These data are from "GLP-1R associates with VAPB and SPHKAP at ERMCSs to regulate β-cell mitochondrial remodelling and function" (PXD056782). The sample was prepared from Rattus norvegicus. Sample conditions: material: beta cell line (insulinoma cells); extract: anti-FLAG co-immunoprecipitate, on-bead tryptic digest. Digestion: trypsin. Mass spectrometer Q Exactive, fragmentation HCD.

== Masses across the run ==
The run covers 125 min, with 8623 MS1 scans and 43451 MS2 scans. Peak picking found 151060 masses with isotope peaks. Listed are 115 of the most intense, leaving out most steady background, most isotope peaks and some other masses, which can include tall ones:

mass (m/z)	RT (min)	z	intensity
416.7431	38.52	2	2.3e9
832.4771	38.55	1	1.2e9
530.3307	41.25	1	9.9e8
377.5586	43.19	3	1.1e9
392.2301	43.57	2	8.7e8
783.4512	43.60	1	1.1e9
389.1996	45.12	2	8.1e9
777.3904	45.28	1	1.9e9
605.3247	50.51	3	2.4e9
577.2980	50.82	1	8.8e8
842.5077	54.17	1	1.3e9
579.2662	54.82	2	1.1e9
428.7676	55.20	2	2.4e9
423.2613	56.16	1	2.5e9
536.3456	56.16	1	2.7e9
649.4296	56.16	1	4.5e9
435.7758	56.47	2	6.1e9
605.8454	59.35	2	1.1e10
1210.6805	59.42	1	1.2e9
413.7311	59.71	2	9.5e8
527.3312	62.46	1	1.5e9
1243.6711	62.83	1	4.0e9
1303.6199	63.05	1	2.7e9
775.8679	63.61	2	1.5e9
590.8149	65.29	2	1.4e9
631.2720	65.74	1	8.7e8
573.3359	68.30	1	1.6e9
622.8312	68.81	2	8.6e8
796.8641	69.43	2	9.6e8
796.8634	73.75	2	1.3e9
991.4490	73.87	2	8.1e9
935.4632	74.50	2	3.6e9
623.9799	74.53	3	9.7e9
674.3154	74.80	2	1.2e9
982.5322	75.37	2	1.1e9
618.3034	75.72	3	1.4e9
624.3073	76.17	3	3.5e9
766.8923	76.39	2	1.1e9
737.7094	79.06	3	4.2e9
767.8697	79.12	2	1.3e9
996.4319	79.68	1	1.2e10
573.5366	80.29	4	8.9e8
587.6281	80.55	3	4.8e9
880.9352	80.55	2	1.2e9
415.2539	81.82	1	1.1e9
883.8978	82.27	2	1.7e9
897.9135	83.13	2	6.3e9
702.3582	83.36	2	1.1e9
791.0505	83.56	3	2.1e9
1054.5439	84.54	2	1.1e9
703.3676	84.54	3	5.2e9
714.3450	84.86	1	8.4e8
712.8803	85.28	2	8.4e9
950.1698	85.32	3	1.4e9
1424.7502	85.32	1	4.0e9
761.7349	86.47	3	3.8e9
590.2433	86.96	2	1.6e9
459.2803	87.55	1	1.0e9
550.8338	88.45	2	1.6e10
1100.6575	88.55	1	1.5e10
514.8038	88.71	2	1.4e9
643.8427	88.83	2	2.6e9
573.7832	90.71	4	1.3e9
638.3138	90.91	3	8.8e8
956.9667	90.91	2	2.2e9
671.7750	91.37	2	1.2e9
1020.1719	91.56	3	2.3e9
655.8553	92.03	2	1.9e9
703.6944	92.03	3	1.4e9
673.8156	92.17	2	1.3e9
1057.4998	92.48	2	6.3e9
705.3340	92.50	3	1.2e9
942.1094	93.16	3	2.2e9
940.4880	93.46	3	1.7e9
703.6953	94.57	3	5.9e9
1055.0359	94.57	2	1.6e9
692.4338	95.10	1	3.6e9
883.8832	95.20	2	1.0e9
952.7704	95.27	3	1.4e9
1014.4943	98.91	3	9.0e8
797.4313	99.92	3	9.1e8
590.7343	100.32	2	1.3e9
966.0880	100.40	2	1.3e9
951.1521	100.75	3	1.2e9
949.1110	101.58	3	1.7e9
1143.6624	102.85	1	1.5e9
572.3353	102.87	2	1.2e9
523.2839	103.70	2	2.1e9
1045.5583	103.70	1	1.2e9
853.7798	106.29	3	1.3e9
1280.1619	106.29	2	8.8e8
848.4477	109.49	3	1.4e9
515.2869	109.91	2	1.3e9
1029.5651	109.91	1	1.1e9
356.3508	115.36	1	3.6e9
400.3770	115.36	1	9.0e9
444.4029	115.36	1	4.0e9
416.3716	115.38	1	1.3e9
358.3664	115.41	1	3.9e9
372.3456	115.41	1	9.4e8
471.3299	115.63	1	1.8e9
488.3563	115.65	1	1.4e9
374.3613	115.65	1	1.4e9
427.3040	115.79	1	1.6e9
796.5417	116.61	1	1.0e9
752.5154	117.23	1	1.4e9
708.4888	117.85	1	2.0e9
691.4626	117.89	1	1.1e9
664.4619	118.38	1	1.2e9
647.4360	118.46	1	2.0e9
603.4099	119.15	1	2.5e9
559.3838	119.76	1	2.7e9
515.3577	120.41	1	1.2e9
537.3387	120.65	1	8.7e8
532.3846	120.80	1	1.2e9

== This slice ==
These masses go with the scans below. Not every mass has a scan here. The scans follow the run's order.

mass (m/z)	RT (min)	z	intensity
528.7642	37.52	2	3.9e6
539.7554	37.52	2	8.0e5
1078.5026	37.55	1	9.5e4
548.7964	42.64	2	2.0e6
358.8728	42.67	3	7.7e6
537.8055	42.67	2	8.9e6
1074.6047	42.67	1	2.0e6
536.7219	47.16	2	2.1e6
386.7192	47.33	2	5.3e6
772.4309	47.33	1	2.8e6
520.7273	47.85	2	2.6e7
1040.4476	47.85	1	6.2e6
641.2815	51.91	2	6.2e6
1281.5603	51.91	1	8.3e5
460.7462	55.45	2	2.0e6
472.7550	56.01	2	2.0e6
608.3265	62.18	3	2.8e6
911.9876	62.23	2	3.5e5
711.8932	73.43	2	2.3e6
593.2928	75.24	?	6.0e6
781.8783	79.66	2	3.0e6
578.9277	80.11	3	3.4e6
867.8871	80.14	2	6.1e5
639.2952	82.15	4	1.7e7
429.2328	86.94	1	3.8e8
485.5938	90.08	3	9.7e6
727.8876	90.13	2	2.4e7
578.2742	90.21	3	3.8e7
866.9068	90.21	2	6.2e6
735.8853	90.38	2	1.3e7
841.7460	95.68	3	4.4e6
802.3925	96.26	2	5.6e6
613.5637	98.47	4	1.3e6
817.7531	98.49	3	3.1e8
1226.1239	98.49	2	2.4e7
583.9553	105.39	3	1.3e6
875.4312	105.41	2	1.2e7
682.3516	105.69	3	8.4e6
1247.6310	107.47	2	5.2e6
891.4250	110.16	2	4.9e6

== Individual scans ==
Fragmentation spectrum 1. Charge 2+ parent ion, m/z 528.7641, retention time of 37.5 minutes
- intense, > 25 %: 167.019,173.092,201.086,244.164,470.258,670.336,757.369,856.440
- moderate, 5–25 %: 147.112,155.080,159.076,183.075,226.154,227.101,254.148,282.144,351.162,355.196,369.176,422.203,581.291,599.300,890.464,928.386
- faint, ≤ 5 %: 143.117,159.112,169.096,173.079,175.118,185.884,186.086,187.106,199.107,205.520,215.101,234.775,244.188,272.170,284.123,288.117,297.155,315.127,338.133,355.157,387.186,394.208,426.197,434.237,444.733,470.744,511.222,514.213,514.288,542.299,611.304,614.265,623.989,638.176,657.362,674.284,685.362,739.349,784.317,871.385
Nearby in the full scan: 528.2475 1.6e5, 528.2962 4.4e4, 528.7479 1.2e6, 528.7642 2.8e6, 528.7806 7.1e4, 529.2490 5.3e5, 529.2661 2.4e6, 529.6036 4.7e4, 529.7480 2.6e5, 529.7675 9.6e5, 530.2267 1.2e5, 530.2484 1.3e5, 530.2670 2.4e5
Peak annotations:
m/z 147.112: y1
m/z 244.164: y2
m/z 470.258: y4
m/z 599.300: y5
m/z 670.336: y6
m/z 757.369: y7
m/z 856.440: y8
m/z 201.086: b2
m/z 387.186: b4
m/z 226.154: y2-18
m/z 355.196: y3-18
m/z 581.291: y5-18
m/z 183.075: b2-18
m/z 282.144: b3-18
m/z 369.176: b4-18
m/z 173.092: a2
m/z 159.076: internal SA
m/z 159.112: internal VS-28
m/z 169.096: internal VS-18
m/z 187.106: internal VS
m/z 199.107: internal EP-28
m/z 227.101: internal EP
m/z 288.117: internal SAE
Candidates, best first:
1) EAVSAEPEPK - 99%

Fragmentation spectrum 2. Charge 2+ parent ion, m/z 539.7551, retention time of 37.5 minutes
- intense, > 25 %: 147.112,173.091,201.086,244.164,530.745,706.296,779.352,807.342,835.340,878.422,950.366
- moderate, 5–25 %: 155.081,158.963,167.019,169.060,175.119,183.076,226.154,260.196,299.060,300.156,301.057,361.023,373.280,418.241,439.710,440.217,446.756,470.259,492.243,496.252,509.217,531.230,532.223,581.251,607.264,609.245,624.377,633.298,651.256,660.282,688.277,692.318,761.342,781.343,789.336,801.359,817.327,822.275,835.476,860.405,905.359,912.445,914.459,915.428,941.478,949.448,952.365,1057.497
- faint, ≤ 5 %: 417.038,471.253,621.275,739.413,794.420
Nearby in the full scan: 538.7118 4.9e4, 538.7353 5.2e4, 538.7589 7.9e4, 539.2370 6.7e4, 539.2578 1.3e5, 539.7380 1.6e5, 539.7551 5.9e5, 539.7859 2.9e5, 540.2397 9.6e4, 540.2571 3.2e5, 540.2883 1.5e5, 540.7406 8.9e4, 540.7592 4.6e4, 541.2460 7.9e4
Relative to scan 1, the neutral mass is about 21.98 Da heavier. Shared peaks include scan 1's b2, y1, y2 and y4. Shifted by that mass: that scan's y5 to 621.275, y6 to 692.318, y7 to 779.352, y8 to 878.422.
Peak annotations:
m/z 147.112: y1
m/z 244.164: y2
m/z 470.259: y4
m/z 621.275: y5
m/z 692.318: y6
m/z 779.352: y7
m/z 878.422: y8
m/z 439.710: y8(2+)
m/z 949.448: y9
m/z 201.086: b2
m/z 300.156: b3
m/z 609.245: b6
m/z 706.296: b7
m/z 835.340: b8
m/z 226.154: y2-18
m/z 761.342: y7-18
m/z 860.405: y8-18
m/z 183.076: b2-18
m/z 440.217: b5-18
m/z 817.327: b8-18
m/z 173.091: a2
m/z 581.251: a6
m/z 807.342: a8
m/z 530.745: parent-18(2+)
Candidates, best first:
1) EAVSAEPEPK + a sodium ion in place of a proton (+21.982 Da) (site open) - 90%

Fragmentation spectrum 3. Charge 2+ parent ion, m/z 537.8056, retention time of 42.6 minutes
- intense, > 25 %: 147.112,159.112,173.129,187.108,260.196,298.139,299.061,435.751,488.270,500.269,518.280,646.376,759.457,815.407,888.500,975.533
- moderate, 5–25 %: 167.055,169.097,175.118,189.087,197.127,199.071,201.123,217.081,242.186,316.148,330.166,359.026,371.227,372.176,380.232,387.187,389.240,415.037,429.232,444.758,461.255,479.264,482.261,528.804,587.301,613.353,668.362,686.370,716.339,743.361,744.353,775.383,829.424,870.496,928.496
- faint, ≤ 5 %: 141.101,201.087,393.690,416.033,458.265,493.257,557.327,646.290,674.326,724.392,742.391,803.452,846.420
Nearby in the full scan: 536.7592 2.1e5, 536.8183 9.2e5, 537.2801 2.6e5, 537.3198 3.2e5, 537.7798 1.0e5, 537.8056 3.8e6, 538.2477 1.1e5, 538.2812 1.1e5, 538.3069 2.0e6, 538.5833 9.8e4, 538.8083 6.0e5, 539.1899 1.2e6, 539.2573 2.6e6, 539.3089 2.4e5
Peak annotations:
m/z 147.112: y1
m/z 260.196: y2
m/z 389.240: y3
m/z 518.280: y4
m/z 646.376: y5
m/z 759.457: y6
m/z 380.232: y6(2+)
m/z 888.500: y7
m/z 444.758: y7(2+)
m/z 975.533: y8
m/z 488.270: y8(2+)
m/z 187.108: b2
m/z 316.148: b3
m/z 429.232: b4
m/z 557.327: b5
m/z 686.370: b6
m/z 815.407: b7
m/z 928.496: b8
m/z 242.186: y2-18
m/z 371.227: y3-18
m/z 500.269: y4-18
m/z 870.496: y7-18
m/z 435.751: y7-18(2+)
m/z 479.264: y8-18(2+)
m/z 169.097: b2-18
m/z 298.139: b3-18
m/z 668.362: b6-18
m/z 159.112: a2
m/z 528.804: parent-18(2+)
m/z 189.087: internal SE-28
m/z 199.071: internal SE-18
m/z 217.081: internal SE
m/z 330.166: internal SEL
m/z 372.176: internal EEL
m/z 387.187: internal KEE
Candidates, best first:
1) VSELKEELK - 99%

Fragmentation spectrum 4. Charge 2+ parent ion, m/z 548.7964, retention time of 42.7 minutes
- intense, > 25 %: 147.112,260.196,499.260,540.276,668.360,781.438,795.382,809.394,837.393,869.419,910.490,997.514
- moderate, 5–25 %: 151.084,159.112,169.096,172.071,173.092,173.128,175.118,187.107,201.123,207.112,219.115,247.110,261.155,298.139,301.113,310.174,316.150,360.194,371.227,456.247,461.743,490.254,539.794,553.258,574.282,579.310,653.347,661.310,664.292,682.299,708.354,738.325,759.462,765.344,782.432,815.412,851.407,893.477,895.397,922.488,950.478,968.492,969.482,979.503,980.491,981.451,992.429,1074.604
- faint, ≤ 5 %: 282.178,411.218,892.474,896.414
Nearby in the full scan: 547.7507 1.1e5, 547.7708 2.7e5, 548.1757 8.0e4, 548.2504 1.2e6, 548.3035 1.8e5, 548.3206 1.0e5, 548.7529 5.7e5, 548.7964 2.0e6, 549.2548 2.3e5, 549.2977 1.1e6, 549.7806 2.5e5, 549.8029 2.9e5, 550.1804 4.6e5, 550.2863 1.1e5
Peak annotations: no ion series assigned
Candidates, best first: unassigned

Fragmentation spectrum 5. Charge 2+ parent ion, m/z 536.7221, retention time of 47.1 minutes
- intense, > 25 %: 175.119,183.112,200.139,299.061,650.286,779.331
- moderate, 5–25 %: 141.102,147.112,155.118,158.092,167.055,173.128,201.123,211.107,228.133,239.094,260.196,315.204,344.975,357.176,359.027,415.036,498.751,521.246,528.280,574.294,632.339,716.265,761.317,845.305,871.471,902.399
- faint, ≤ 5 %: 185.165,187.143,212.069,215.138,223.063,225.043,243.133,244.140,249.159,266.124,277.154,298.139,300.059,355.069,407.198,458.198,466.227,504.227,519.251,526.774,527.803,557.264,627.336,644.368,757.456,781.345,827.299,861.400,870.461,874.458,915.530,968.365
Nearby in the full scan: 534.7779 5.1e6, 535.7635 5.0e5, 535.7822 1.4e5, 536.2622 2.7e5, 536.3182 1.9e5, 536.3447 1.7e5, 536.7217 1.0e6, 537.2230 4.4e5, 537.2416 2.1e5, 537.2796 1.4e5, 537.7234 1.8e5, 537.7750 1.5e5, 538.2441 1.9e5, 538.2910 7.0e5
Peak annotations: no ion series assigned
Candidates, best first: unassigned

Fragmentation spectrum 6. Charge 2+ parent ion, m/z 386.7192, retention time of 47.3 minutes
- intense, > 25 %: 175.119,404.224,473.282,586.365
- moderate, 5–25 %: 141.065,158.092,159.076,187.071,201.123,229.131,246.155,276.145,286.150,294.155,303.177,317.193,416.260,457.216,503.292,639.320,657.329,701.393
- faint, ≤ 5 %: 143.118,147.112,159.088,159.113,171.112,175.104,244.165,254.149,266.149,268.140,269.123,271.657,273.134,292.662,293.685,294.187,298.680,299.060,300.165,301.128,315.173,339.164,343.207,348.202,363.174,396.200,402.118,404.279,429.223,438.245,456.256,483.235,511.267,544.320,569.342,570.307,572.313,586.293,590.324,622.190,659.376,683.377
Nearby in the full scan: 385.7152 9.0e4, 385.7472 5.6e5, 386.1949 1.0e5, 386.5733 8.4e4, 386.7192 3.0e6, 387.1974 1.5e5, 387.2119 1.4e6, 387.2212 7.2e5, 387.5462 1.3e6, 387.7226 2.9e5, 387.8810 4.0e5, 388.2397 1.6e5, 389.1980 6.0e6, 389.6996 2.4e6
Peak annotations:
m/z 175.119: y1
m/z 303.177: y2
m/z 416.260: y3
m/z 473.282: y4
m/z 586.365: y5
m/z 293.685: y5(2+)
m/z 701.393: y6
m/z 187.071: b2
m/z 158.092: y1-17
m/z 286.150: y2-17
m/z 456.256: y4-17
m/z 569.342: y5-17
m/z 683.377: y6-18
m/z 339.164: b4-18
m/z 159.076: a2
m/z 143.118: internal LG-28
m/z 171.112: internal LG
Candidates, best first:
1) ADLGLQR - 99%

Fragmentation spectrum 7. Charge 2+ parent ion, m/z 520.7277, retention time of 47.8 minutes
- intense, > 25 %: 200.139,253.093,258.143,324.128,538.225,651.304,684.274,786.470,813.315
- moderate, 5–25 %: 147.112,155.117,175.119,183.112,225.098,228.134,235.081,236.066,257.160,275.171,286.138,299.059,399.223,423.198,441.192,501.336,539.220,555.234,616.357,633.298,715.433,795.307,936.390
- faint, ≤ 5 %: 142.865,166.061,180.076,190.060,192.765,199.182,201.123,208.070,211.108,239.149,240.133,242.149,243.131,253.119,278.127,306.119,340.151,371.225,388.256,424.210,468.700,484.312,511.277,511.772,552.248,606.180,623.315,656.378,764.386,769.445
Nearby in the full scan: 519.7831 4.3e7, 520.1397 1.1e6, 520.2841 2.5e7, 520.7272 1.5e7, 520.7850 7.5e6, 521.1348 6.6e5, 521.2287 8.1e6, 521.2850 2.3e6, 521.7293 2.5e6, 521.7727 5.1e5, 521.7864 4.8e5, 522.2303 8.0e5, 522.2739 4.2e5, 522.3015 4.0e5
Peak annotations:
m/z 175.119: y1
m/z 278.127: y2
m/z 441.192: y3
m/z 555.234: y4
m/z 684.274: y5
m/z 813.315: y6
m/z 228.134: b2
m/z 795.307: y6-18
m/z 211.108: b2-17
m/z 340.151: b3-17
m/z 200.139: a2
Candidates, best first:
1) NLEENYCR - 99%
Probable co-eluting peptide: DHAVDLIQK (2+, m/z 519.78): y1 147.112, b2 253.093, y2 275.171, b3 324.128, y3 388.256, b4 423.198, y4 501.336, b5 538.225, b6 651.304, y6 715.433, b7 764.386, y7 786.470

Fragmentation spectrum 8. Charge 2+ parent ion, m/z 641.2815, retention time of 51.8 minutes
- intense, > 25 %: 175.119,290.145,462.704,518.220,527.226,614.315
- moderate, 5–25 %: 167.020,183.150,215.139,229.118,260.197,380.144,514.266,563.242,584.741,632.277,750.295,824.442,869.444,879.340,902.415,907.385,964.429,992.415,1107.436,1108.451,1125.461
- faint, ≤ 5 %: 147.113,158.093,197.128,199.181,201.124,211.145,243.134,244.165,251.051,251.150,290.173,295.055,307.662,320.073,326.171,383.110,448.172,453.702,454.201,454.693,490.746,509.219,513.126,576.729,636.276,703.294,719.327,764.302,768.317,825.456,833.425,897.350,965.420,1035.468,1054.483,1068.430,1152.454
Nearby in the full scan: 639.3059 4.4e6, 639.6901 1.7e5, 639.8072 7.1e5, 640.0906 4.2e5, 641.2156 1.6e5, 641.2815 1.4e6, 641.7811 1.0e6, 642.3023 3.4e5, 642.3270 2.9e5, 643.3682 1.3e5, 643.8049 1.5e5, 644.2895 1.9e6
Peak annotations:
m/z 175.119: y1
m/z 290.145: y2
m/z 563.242: y5
m/z 902.415: y8
m/z 527.226: y9(2+)
m/z 584.741: y10(2+)
m/z 229.118: b2
m/z 380.144: b3
m/z 719.327: b6
m/z 992.415: b9
m/z 1107.436: b10
m/z 158.093: y1-17
m/z 518.220: y9-18(2+)
m/z 201.124: a2
m/z 964.429: a9
m/z 632.277: parent-18(2+)
m/z 183.150: internal PL-28
m/z 211.145: internal PL
m/z 215.139: internal LE-28
m/z 243.134: internal LE
Candidates, best first:
1) IDEPLEGSEDR and a sodium ion in place of a proton (+21.982 Da), position not fixed by the fragments - 90%

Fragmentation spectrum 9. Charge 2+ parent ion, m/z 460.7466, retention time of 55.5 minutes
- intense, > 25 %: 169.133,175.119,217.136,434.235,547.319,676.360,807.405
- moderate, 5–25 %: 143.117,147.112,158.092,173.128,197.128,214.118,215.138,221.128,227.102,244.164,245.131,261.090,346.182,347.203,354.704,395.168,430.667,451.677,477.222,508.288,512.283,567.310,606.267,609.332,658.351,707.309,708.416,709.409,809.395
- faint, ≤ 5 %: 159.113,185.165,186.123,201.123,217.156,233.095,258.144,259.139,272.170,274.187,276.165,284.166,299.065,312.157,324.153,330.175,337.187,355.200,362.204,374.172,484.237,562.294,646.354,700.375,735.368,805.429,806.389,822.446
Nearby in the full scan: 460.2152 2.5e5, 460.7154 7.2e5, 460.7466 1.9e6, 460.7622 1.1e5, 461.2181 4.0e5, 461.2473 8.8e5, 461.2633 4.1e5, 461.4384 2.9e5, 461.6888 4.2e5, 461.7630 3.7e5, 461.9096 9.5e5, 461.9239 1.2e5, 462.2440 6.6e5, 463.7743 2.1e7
Peak annotations:
m/z 175.119: y1
m/z 276.165: y2
m/z 347.203: y3
m/z 434.235: y4
m/z 547.319: y5
m/z 676.360: y6
m/z 807.405: y7
m/z 245.131: b2
m/z 374.172: b3
m/z 158.092: y1-17
m/z 259.139: y2-17
m/z 330.175: y3-17
m/z 658.351: y6-18
m/z 217.136: a2
m/z 346.182: a3
m/z 173.128: internal LS-28
m/z 201.123: internal LS
m/z 233.095: internal ME-28
m/z 261.090: internal ME
Candidates, best first:
1) LMELSATR - 99%

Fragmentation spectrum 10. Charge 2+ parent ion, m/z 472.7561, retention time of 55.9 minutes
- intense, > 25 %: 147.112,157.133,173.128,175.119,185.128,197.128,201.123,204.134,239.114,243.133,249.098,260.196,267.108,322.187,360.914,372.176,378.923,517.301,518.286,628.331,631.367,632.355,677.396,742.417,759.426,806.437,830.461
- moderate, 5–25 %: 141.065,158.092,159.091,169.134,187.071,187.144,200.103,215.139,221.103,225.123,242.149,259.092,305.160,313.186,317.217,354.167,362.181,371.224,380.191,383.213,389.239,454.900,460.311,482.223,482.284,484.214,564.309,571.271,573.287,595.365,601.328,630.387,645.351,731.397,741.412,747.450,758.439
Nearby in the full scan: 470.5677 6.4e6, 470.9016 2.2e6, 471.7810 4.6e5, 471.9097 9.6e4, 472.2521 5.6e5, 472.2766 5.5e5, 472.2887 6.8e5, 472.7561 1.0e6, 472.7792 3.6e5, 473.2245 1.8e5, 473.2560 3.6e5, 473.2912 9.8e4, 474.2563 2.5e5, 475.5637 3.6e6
Peak annotations:
m/z 147.112: y1
m/z 204.134: y2
m/z 317.217: y3
m/z 517.301: y5
m/z 645.351: y6
m/z 758.439: y7
m/z 187.071: b2
m/z 371.224: y4-17
m/z 628.331: y6-17
m/z 741.412: y7-17
Candidates, best first:
1) ADLQEALGK - 90%
2) HELIEFR isolated at M+1 - 5%
Probable co-eluting peptide: IAQLEEIK (2+, m/z 472.28): b2 185.128, y2 260.196, b3 313.186, y3 389.239, y5 631.367, y6 759.426, y7 830.461

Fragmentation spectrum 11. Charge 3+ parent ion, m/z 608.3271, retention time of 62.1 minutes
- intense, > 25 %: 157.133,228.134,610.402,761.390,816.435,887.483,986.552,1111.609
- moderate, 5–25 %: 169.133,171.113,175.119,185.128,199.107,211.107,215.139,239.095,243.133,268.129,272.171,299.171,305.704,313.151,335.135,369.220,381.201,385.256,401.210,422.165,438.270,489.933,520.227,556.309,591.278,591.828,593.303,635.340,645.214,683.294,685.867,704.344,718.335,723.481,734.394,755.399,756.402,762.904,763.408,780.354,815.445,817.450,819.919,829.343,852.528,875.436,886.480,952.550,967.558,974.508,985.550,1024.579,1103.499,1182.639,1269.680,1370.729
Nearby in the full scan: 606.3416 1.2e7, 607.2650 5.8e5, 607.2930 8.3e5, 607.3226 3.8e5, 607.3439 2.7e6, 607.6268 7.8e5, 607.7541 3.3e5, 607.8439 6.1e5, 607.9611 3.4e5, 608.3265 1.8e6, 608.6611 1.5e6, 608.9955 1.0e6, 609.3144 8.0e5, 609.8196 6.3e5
Peak annotations:
m/z 175.119: y1
m/z 272.171: y2
m/z 385.256: y3
m/z 610.402: y5
m/z 305.704: y5(2+)
m/z 723.481: y6
m/z 852.528: y7
m/z 967.558: y8
m/z 1024.579: y9
m/z 1111.609: y10
m/z 556.309: y10(2+)
m/z 1182.639: y11
m/z 591.828: y11(2+)
m/z 1269.680: y12
m/z 635.340: y12(2+)
m/z 1370.729: y13
m/z 685.867: y13(2+)
m/z 734.394: y14(2+)
m/z 762.904: y15(2+)
m/z 819.919: y16(2+)
m/z 185.128: b2
m/z 299.171: b3
m/z 157.133: a2
m/z 171.113: internal PT-28
m/z 199.107: internal PT
m/z 215.139: internal EI-28
m/z 228.134: internal IN
m/z 243.133: internal EI
m/z 763.408: y15(2+) 13C
Candidates, best first:
1) AINGPTSASGDEIPKLPR - 99%

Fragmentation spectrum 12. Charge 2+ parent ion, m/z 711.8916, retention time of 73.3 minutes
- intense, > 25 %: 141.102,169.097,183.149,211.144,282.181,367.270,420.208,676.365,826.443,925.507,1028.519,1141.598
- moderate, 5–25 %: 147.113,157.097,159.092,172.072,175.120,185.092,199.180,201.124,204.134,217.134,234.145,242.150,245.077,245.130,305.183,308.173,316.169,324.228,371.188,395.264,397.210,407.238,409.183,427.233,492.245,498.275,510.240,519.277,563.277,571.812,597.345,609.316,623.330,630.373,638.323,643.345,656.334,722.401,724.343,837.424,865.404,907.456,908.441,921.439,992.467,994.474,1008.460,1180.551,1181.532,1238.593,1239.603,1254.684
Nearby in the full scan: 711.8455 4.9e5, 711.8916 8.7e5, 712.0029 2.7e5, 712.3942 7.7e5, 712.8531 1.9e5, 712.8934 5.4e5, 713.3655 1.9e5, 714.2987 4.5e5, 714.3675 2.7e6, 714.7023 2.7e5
Peak annotations:
m/z 147.113: y1
m/z 204.134: y2
m/z 305.183: y3
m/z 420.208: y4
m/z 519.277: y5
m/z 656.334: y6
m/z 826.443: y8
m/z 925.507: y9
m/z 1028.519: y10
m/z 1141.598: y11
m/z 1254.684: y12
m/z 676.365: y13(2+)
m/z 169.097: b2
m/z 282.181: b3
m/z 395.264: b4
m/z 498.275: b5
m/z 597.345: b6
m/z 638.323: y6-18
m/z 141.102: a2
m/z 367.270: a4
m/z 183.149: internal PI-28
m/z 211.144: internal PI
m/z 308.173: internal LGH
m/z 316.169: internal ICV
m/z 324.228: internal PII
m/z 407.238: internal VLGH
m/z 409.183: internal GHVD
Candidates, best first:
1) APIICVLGHVDTGK - 99%

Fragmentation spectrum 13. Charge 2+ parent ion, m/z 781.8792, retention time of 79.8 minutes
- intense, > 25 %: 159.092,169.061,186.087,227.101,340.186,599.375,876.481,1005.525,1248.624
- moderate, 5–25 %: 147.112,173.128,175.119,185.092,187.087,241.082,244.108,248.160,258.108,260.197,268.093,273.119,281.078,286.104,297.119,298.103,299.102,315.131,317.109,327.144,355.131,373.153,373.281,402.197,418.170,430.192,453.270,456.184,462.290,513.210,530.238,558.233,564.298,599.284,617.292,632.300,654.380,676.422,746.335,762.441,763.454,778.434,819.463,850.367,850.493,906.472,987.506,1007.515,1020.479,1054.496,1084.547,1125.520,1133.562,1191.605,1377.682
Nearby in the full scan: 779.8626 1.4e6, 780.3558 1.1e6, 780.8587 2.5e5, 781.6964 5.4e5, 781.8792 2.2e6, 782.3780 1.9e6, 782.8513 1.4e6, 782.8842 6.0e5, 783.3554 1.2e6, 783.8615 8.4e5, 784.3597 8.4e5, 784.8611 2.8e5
Peak annotations:
m/z 147.112: y1
m/z 260.197: y2
m/z 373.281: y3
m/z 599.375: y5
m/z 762.441: y6
m/z 819.463: y7
m/z 876.481: y8
m/z 1005.525: y9
m/z 1191.605: y10
m/z 1248.624: y11
m/z 1377.682: y12
m/z 186.087: b2
m/z 315.131: b3
m/z 558.233: b5
m/z 987.506: y9-18
m/z 169.061: b2-17
m/z 297.119: b3-18
m/z 298.103: b3-17
m/z 530.238: a5
m/z 227.101: internal PE
m/z 244.108: internal GW
m/z 258.108: internal QE
m/z 340.186: internal PEI
m/z 373.153: internal EGW
m/z 453.270: internal PEII
m/z 159.092: immonium W
Candidates, best first:
1) GQEGWEGGYPEIIK - 99%

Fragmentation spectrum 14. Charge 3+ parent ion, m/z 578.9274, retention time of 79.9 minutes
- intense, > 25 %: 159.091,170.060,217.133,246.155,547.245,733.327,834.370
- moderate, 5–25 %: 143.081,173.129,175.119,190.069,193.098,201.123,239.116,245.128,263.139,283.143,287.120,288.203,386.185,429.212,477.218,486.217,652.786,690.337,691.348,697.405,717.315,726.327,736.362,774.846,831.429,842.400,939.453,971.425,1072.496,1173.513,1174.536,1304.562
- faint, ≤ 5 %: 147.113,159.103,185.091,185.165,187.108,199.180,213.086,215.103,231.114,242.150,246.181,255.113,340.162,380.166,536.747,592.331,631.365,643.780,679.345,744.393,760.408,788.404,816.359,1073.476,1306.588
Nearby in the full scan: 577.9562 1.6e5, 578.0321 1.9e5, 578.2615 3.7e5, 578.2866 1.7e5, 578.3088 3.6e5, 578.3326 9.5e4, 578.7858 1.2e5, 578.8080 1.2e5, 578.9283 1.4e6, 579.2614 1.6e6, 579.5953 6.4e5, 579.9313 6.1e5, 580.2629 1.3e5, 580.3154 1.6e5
Peak annotations:
m/z 175.119: y1
m/z 246.155: y2
m/z 547.245: y5
m/z 733.327: y6
m/z 834.370: y7
m/z 971.425: y8
m/z 486.217: y8(2+)
m/z 536.747: y9(2+)
m/z 1173.513: y10
m/z 1304.562: y11
m/z 652.786: y11(2+)
m/z 726.327: y12(2+)
m/z 774.846: y13(2+)
m/z 816.359: y7-18
m/z 477.218: y8-18(2+)
m/z 643.780: y11-18(2+)
m/z 717.315: y12-18(2+)
m/z 217.133: internal PF-28
m/z 245.128: internal PF
m/z 340.162: internal TTH
m/z 380.166: internal FMT
m/z 159.091: immonium W
Candidates, best first:
1) WPFMTTHTWGEDAR - 99%

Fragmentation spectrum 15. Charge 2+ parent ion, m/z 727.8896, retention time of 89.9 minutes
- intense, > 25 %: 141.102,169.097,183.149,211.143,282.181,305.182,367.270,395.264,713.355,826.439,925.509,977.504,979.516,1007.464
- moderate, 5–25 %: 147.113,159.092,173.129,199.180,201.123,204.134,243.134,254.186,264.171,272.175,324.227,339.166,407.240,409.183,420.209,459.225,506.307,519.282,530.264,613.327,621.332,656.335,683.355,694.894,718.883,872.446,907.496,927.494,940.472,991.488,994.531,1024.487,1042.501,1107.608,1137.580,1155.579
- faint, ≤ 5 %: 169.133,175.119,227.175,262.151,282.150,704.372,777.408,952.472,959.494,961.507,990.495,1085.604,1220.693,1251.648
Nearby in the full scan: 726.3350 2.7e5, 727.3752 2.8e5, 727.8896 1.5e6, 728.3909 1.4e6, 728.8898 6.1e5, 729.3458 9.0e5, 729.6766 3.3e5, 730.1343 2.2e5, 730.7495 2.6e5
Compared with scan 12, the neutral mass is about 32.00 Da heavier. Recurring here: that scan's y1, y2, y3, y4, y5, y6, y8 and y9. Shifted by that mass: that scan's b5 to 530.264.
Peak annotations:
m/z 147.113: y1
m/z 204.134: y2
m/z 305.182: y3
m/z 420.209: y4
m/z 519.282: y5
m/z 656.335: y6
m/z 713.355: y7
m/z 826.439: y8
m/z 925.509: y9
m/z 169.097: b2
m/z 282.181: b3
m/z 395.264: b4
m/z 530.264: b5
m/z 1251.648: b12
m/z 907.496: y9-18
m/z 1042.501: y10-18
m/z 1155.579: y11-18
m/z 264.171: b3-18
m/z 141.102: a2
m/z 254.186: a3
m/z 367.270: a4
m/z 718.883: parent-18(2+)
m/z 183.149: internal PI-28
m/z 199.180: internal II-28
m/z 211.143: internal PI
m/z 227.175: internal II
m/z 324.227: internal PII
m/z 407.240: internal VLGH
m/z 409.183: internal GHVD
m/z 459.225: internal PIIC[+31.9898]
Candidates, best first:
1) APIIC[+31.9898]VLGHVDTGK - 90%

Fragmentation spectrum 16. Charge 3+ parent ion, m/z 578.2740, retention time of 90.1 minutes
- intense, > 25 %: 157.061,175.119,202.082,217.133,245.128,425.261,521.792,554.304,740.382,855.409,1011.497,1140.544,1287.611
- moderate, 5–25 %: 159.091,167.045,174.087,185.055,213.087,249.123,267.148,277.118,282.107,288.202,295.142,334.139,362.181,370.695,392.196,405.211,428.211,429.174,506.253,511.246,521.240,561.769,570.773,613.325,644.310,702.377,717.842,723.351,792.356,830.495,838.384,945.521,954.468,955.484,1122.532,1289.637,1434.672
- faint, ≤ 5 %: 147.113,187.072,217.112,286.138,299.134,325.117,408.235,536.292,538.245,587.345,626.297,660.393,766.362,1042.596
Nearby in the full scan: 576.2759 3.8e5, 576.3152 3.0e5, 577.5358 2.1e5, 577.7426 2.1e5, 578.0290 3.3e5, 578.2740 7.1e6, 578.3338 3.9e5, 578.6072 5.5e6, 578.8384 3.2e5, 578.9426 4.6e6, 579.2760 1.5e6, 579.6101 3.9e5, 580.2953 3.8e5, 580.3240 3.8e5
Peak annotations:
m/z 175.119: y1
m/z 288.202: y2
m/z 425.261: y3
m/z 554.304: y4
m/z 740.382: y5
m/z 370.695: y5(2+)
m/z 855.409: y6
m/z 428.211: y6(2+)
m/z 1011.497: y8
m/z 506.253: y8(2+)
m/z 1140.544: y9
m/z 570.773: y9(2+)
m/z 1287.611: y10
m/z 644.310: y10(2+)
m/z 1434.672: y11
m/z 717.842: y11(2+)
m/z 766.362: y12(2+)
m/z 511.246: y12(3+)
m/z 202.082: b2
m/z 299.134: b3
m/z 408.235: y3-17
m/z 536.292: y4-18
m/z 723.351: y5-17
m/z 362.181: y5-17(2+)
m/z 838.384: y6-17
m/z 1122.532: y9-18
m/z 561.769: y9-18(2+)
m/z 185.055: b2-17
m/z 282.107: b3-17
m/z 429.174: b4-17
m/z 174.087: a2
m/z 187.072: internal EG
m/z 217.133: internal PF-28
m/z 245.128: internal PF
m/z 249.123: internal FE-28
m/z 267.148: internal FF-28
m/z 277.118: internal FE
m/z 286.138: internal EGV
m/z 295.142: internal FF
m/z 334.139: internal FEG
m/z 392.196: internal PFF
m/z 521.240: internal PFFE
m/z 159.091: immonium W
Candidates, best first:
1) SNPFFEGVDWEHIR - 99%

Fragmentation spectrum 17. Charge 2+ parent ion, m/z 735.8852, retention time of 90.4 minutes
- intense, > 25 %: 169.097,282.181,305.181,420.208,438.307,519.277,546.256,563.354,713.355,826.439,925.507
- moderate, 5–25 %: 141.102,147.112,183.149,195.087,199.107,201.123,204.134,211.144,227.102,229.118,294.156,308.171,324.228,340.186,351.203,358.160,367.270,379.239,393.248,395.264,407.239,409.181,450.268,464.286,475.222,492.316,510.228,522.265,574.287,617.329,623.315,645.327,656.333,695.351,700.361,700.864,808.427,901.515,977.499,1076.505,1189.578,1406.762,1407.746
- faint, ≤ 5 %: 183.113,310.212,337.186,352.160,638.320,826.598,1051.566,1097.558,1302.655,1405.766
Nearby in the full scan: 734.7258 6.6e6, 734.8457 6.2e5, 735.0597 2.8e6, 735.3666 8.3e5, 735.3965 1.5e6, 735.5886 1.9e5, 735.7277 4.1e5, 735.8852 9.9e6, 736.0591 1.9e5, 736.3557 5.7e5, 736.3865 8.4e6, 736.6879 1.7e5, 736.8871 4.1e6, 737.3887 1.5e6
Compared with scan 12, this peptide measures about 47.99 Da heavier. Recurring here: scan 12's y1, y2, y3, y4, y5, y6, y8 and y9. Moved by the same mass, divided by the ion's charge: scan 12's b5 to 546.256, b6 to 645.327, y10 to 1076.505, y11 to 1189.578, y13(2+) to 700.361.
Peak annotations:
m/z 147.112: y1
m/z 204.134: y2
m/z 305.181: y3
m/z 420.208: y4
m/z 519.277: y5
m/z 656.333: y6
m/z 713.355: y7
m/z 826.439: y8
m/z 925.507: y9
m/z 1076.505: y10
m/z 1189.578: y11
m/z 700.361: y13(2+)
m/z 169.097: b2
m/z 282.181: b3
m/z 395.264: b4
m/z 546.256: b5
m/z 645.327: b6
m/z 1051.566: b10
m/z 638.320: y6-18
m/z 695.351: y7-18
m/z 808.427: y8-18
m/z 141.102: a2
m/z 367.270: a4
m/z 617.329: a6
m/z 183.149: internal PI-28
m/z 195.087: internal GH
m/z 211.144: internal PI
m/z 294.156: internal GHV
m/z 308.171: internal LGH
m/z 324.228: internal PII
m/z 352.160: internal HVD
m/z 407.239: internal VLGH
m/z 409.181: internal GHVD
m/z 475.222: internal PIIC[+47.9847]
m/z 574.287: internal PIIC[+47.9847]V
m/z 700.864: y13(2+) 13C
Candidates, best first:
1) APIIC[+47.9847]VLGHVDTGK - 90%

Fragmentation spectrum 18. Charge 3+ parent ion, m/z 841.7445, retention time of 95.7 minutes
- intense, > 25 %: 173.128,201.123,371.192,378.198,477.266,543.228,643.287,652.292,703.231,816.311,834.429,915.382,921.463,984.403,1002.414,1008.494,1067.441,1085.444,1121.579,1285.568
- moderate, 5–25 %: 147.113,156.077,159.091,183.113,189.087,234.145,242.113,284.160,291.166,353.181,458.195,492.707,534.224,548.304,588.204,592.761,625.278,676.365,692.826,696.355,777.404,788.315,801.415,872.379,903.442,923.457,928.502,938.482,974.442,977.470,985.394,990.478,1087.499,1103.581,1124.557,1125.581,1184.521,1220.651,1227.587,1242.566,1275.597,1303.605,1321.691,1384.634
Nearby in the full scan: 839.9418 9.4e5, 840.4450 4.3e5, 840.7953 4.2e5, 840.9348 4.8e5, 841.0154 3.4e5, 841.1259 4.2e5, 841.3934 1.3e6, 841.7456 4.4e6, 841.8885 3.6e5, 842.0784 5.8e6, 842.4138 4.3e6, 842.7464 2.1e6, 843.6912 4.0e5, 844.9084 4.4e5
Peak annotations:
m/z 147.113: y1
m/z 234.145: y2
m/z 291.166: y3
m/z 378.198: y4
m/z 477.266: y5
m/z 548.304: y6
m/z 676.365: y7
m/z 777.404: y8
m/z 834.429: y9
m/z 921.463: y10
m/z 1008.494: y11
m/z 1121.579: y12
m/z 1220.651: y13
m/z 1321.691: y14
m/z 588.204: b4
m/z 703.231: b5
m/z 816.311: b6
m/z 915.382: b7
m/z 458.195: b7(2+)
m/z 1002.414: b8
m/z 652.292: b11(2+)
m/z 990.478: y11-18
m/z 984.403: b8-18
m/z 492.707: b8-18(2+)
m/z 1085.444: b9-18
m/z 543.228: b9-18(2+)
m/z 1184.521: b10-18
m/z 592.761: b10-18(2+)
m/z 1285.568: b11-18
m/z 643.287: b11-18(2+)
m/z 1384.634: b12-18
m/z 692.826: b12-18(2+)
m/z 788.315: a6
m/z 173.128: internal TV-28
m/z 183.113: internal TV-18
m/z 189.087: internal ST
m/z 201.123: internal TV
Candidates, best first:
1) [+43.0058]-YEHDDIVSTVTVLSSGTQAVSGSK - 70%
2) anything else - 30%

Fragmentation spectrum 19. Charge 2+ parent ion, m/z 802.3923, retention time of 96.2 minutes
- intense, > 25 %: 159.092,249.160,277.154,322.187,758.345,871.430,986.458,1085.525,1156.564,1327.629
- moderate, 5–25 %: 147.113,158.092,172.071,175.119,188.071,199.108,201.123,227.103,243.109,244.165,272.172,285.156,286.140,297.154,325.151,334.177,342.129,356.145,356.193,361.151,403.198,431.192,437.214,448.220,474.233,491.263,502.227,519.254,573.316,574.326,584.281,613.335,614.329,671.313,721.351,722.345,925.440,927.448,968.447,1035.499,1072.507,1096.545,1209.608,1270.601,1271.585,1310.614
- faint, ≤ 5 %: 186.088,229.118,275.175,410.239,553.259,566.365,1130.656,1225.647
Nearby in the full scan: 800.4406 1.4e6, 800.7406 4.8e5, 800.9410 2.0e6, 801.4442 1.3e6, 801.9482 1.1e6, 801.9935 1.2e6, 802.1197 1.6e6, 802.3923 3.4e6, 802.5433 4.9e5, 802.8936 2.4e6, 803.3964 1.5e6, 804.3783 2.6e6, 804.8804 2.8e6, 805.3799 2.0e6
Peak annotations:
m/z 175.119: y1
m/z 322.187: y2
m/z 437.214: y3
m/z 584.281: y4
m/z 671.313: y5
m/z 758.345: y6
m/z 871.430: y7
m/z 986.458: y8
m/z 1085.525: y9
m/z 1156.564: y10
m/z 1270.601: y11
m/z 1327.629: y12
m/z 277.154: b2
m/z 334.177: b3
m/z 448.220: b4
m/z 519.254: b5
m/z 158.092: y1-17
m/z 968.447: y8-18
m/z 431.192: b4-17
m/z 502.227: b5-17
m/z 249.160: a2
m/z 491.263: a5
m/z 172.071: internal GN
m/z 186.088: internal NA
m/z 201.123: internal LS
m/z 229.118: internal DL
m/z 243.109: internal GNA
m/z 285.156: internal LGN
m/z 286.140: internal AVD
m/z 356.193: internal LGNA
Candidates, best first:
1) YLGNAVDLSSFDFR - 99%

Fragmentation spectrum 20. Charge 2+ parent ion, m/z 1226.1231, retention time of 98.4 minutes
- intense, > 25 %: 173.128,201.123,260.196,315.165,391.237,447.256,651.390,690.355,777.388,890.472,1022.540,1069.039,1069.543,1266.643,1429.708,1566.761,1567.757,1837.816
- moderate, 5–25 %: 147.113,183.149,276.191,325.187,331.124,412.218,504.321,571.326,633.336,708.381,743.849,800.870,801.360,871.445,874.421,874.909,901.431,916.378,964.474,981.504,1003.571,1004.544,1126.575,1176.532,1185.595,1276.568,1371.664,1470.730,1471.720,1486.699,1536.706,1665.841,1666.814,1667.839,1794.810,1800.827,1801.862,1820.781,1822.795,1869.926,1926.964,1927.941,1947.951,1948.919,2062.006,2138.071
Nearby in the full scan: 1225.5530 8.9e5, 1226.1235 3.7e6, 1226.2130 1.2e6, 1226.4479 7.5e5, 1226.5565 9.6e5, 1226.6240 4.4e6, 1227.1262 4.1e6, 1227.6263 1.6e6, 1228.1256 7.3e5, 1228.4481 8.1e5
Peak annotations:
m/z 147.113: y1
m/z 260.196: y2
m/z 391.237: y3
m/z 504.321: y4
m/z 651.390: y5
m/z 981.504: y8
m/z 1266.643: y11
m/z 1429.708: y12
m/z 1566.761: y13
m/z 1665.841: y14
m/z 1869.926: y16
m/z 1069.039: y19(2+)
m/z 201.123: b2
m/z 315.165: b3
m/z 412.218: b4
m/z 1022.540: b10
m/z 1185.595: b11
m/z 1371.664: b13
m/z 1470.730: b14
m/z 964.474: y8-17
m/z 777.388: b15-18(2+)
m/z 173.128: a2
m/z 325.187: internal INP
m/z 331.124: internal TND
m/z 571.326: internal PLGGFV
m/z 1069.543: y19(2+) 13C
m/z 1567.757: y13 13C
Candidates, best first:
1) SINPLGGFVHYGEVTNDFIMLK - 99%

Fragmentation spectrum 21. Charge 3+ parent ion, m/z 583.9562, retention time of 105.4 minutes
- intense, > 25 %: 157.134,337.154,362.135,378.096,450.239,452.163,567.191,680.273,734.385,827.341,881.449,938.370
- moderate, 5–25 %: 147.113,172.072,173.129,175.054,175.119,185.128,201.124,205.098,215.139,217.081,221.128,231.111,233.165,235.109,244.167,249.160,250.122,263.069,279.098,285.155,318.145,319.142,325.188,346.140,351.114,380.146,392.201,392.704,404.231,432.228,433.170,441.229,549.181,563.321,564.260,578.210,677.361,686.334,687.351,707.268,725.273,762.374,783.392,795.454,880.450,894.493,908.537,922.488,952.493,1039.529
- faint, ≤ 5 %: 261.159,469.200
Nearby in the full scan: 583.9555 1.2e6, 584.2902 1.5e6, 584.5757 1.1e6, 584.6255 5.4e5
Peak annotations:
m/z 147.113: y1
m/z 250.122: y2
m/z 337.154: y3
m/z 450.239: y4
m/z 563.321: y5
m/z 677.361: y6
m/z 734.385: y7
m/z 881.449: y8
m/z 441.229: y8(2+)
m/z 952.493: y9
m/z 1039.529: y10
m/z 185.128: b2
m/z 564.260: b5
m/z 319.142: y3-18
m/z 432.228: y4-18
m/z 157.134: a2
m/z 285.155: internal GNI
m/z 362.135: internal YDT-18
m/z 380.146: internal YDT
Candidates, best first:
1) ALYDTFSAFGNILSCK - 99%

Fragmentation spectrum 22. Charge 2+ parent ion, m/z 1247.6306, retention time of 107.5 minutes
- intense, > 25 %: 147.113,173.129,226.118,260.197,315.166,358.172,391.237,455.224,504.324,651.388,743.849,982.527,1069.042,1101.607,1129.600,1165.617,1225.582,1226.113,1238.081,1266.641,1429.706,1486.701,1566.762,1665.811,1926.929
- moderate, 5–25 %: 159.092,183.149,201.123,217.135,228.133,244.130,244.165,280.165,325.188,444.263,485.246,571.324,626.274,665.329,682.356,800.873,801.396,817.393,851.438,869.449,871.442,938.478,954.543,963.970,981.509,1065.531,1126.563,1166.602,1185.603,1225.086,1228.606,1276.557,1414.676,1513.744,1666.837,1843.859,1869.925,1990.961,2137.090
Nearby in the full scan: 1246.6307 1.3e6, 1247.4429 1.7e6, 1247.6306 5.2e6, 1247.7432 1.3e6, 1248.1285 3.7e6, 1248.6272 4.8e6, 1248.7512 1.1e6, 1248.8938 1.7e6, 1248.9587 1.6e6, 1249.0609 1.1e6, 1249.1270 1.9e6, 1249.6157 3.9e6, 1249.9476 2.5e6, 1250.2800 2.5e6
Relative to scan 20, this peptide measures about 43.01 Da heavier. Recurring here: scan 20's y5, y8, y11, y12, y13, y14, y16 and y19(2+). Moved by the same mass: that scan's b3 to 358.172, b4 to 455.224, b11 to 1228.606, b13 to 1414.676, b14 to 1513.744.
Peak annotations:
m/z 147.113: y1
m/z 260.197: y2
m/z 391.237: y3
m/z 504.324: y4
m/z 651.388: y5
m/z 981.509: y8
m/z 1266.641: y11
m/z 1429.706: y12
m/z 1566.762: y13
m/z 1665.811: y14
m/z 1869.925: y16
m/z 1926.929: y17
m/z 963.970: y17(2+)
m/z 2137.090: y19
m/z 1069.042: y19(2+)
m/z 244.130: b2
m/z 358.172: b3
m/z 455.224: b4
m/z 682.356: b7
m/z 1228.606: b11
m/z 1414.676: b13
m/z 1513.744: b14
m/z 1843.859: b17
m/z 226.118: b2-18
m/z 665.329: b7-17
m/z 173.129: internal VT-28
m/z 201.123: internal VT
m/z 228.133: internal IN
m/z 315.166: internal VTN
m/z 325.188: internal INP
m/z 571.324: internal PLGGFV
Candidates, best first:
1) [+43.0058]-SINPLGGFVHYGEVTNDFIMLK - 75%
2) anything else - 25%

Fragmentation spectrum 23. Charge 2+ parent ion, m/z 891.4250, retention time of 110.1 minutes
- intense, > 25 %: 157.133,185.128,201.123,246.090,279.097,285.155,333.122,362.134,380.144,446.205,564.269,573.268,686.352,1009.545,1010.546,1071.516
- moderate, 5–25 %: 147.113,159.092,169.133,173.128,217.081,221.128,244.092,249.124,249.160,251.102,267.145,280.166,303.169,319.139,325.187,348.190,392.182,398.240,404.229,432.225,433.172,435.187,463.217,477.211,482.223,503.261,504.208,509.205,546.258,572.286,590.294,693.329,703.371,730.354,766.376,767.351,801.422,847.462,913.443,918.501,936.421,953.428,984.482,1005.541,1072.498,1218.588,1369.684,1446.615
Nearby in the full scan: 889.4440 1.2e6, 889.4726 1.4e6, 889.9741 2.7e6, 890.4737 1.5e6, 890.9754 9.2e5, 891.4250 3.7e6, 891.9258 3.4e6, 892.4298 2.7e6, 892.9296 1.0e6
Relative to scan 21, the neutral mass is about 31.99 Da heavier. Shared peaks include that scan's b2, b5 and y1. Moved by the same mass: that scan's y4 to 482.223, y7 to 766.376, y8 to 913.443, y9 to 984.482, y10 to 1071.516.
Peak annotations:
m/z 147.113: y1
m/z 482.223: y4
m/z 766.376: y7
m/z 913.443: y8
m/z 984.482: y9
m/z 1071.516: y10
m/z 1218.588: y11
m/z 185.128: b2
m/z 348.190: b3
m/z 463.217: b4
m/z 564.269: b5
m/z 546.258: b5-18
m/z 693.329: b6-18
m/z 157.133: a2
m/z 285.155: internal GNI
m/z 319.139: internal FGN
m/z 362.134: internal YDT-18
m/z 380.144: internal YDT
m/z 392.182: internal LYD
m/z 398.240: internal GNIL
m/z 432.225: internal FGNI
Candidates, best first:
1) ALYDTFSAFGNILSC[+31.9898]K - 85%
2) anything else - 15%

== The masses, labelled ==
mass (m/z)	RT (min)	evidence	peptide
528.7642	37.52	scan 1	EAVSAEPEPK
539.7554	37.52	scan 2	EAVSAEPEPK with a sodium ion in place of a proton (+21.982 Da); the site is not settled
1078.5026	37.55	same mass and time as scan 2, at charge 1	EAVSAEPEPK plus a sodium ion in place of a proton (+21.982 Da), site not determined
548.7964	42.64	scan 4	unlabelled
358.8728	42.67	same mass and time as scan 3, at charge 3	VSELKEELK
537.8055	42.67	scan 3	VSELKEELK
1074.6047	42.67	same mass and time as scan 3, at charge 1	VSELKEELK
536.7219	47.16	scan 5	unlabelled
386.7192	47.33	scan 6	ADLGLQR
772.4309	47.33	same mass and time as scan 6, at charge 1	ADLGLQR
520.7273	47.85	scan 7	NLEENYCR
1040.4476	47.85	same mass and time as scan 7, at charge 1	NLEENYCR
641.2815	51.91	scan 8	IDEPLEGSEDR and a sodium ion in place of a proton (+21.982 Da), position not fixed by the fragments
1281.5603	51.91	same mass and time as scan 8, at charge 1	IDEPLEGSEDR with a sodium ion in place of a proton (+21.982 Da) (unlocalised)
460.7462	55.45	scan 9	LMELSATR
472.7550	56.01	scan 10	ADLQEALGK
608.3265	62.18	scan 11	AINGPTSASGDEIPKLPR
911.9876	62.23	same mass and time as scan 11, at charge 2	AINGPTSASGDEIPKLPR
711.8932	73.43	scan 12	APIICVLGHVDTGK
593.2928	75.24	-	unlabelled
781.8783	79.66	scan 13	GQEGWEGGYPEIIK
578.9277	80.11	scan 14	WPFMTTHTWGEDAR
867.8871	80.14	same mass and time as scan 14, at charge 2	WPFMTTHTWGEDAR
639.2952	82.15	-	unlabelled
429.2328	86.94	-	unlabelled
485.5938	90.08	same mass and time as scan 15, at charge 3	APIIC[+31.9898]VLGHVDTGK
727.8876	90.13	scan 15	APIIC[+31.9898]VLGHVDTGK
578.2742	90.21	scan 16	SNPFFEGVDWEHIR
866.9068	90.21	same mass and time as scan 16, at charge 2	SNPFFEGVDWEHIR
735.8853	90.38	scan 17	APIIC[+47.9847]VLGHVDTGK
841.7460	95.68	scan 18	[+43.0058]-YEHDDIVSTVTVLSSGTQAVSGSK (uncertain)
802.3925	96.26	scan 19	YLGNAVDLSSFDFR
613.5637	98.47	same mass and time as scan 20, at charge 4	SINPLGGFVHYGEVTNDFIMLK
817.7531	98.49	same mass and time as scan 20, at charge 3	SINPLGGFVHYGEVTNDFIMLK
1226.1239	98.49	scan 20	SINPLGGFVHYGEVTNDFIMLK
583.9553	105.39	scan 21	ALYDTFSAFGNILSCK
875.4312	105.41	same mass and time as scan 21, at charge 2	ALYDTFSAFGNILSCK
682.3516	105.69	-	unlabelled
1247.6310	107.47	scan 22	[+43.0058]-SINPLGGFVHYGEVTNDFIMLK (uncertain)
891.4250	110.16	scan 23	ALYDTFSAFGNILSC[+31.9898]K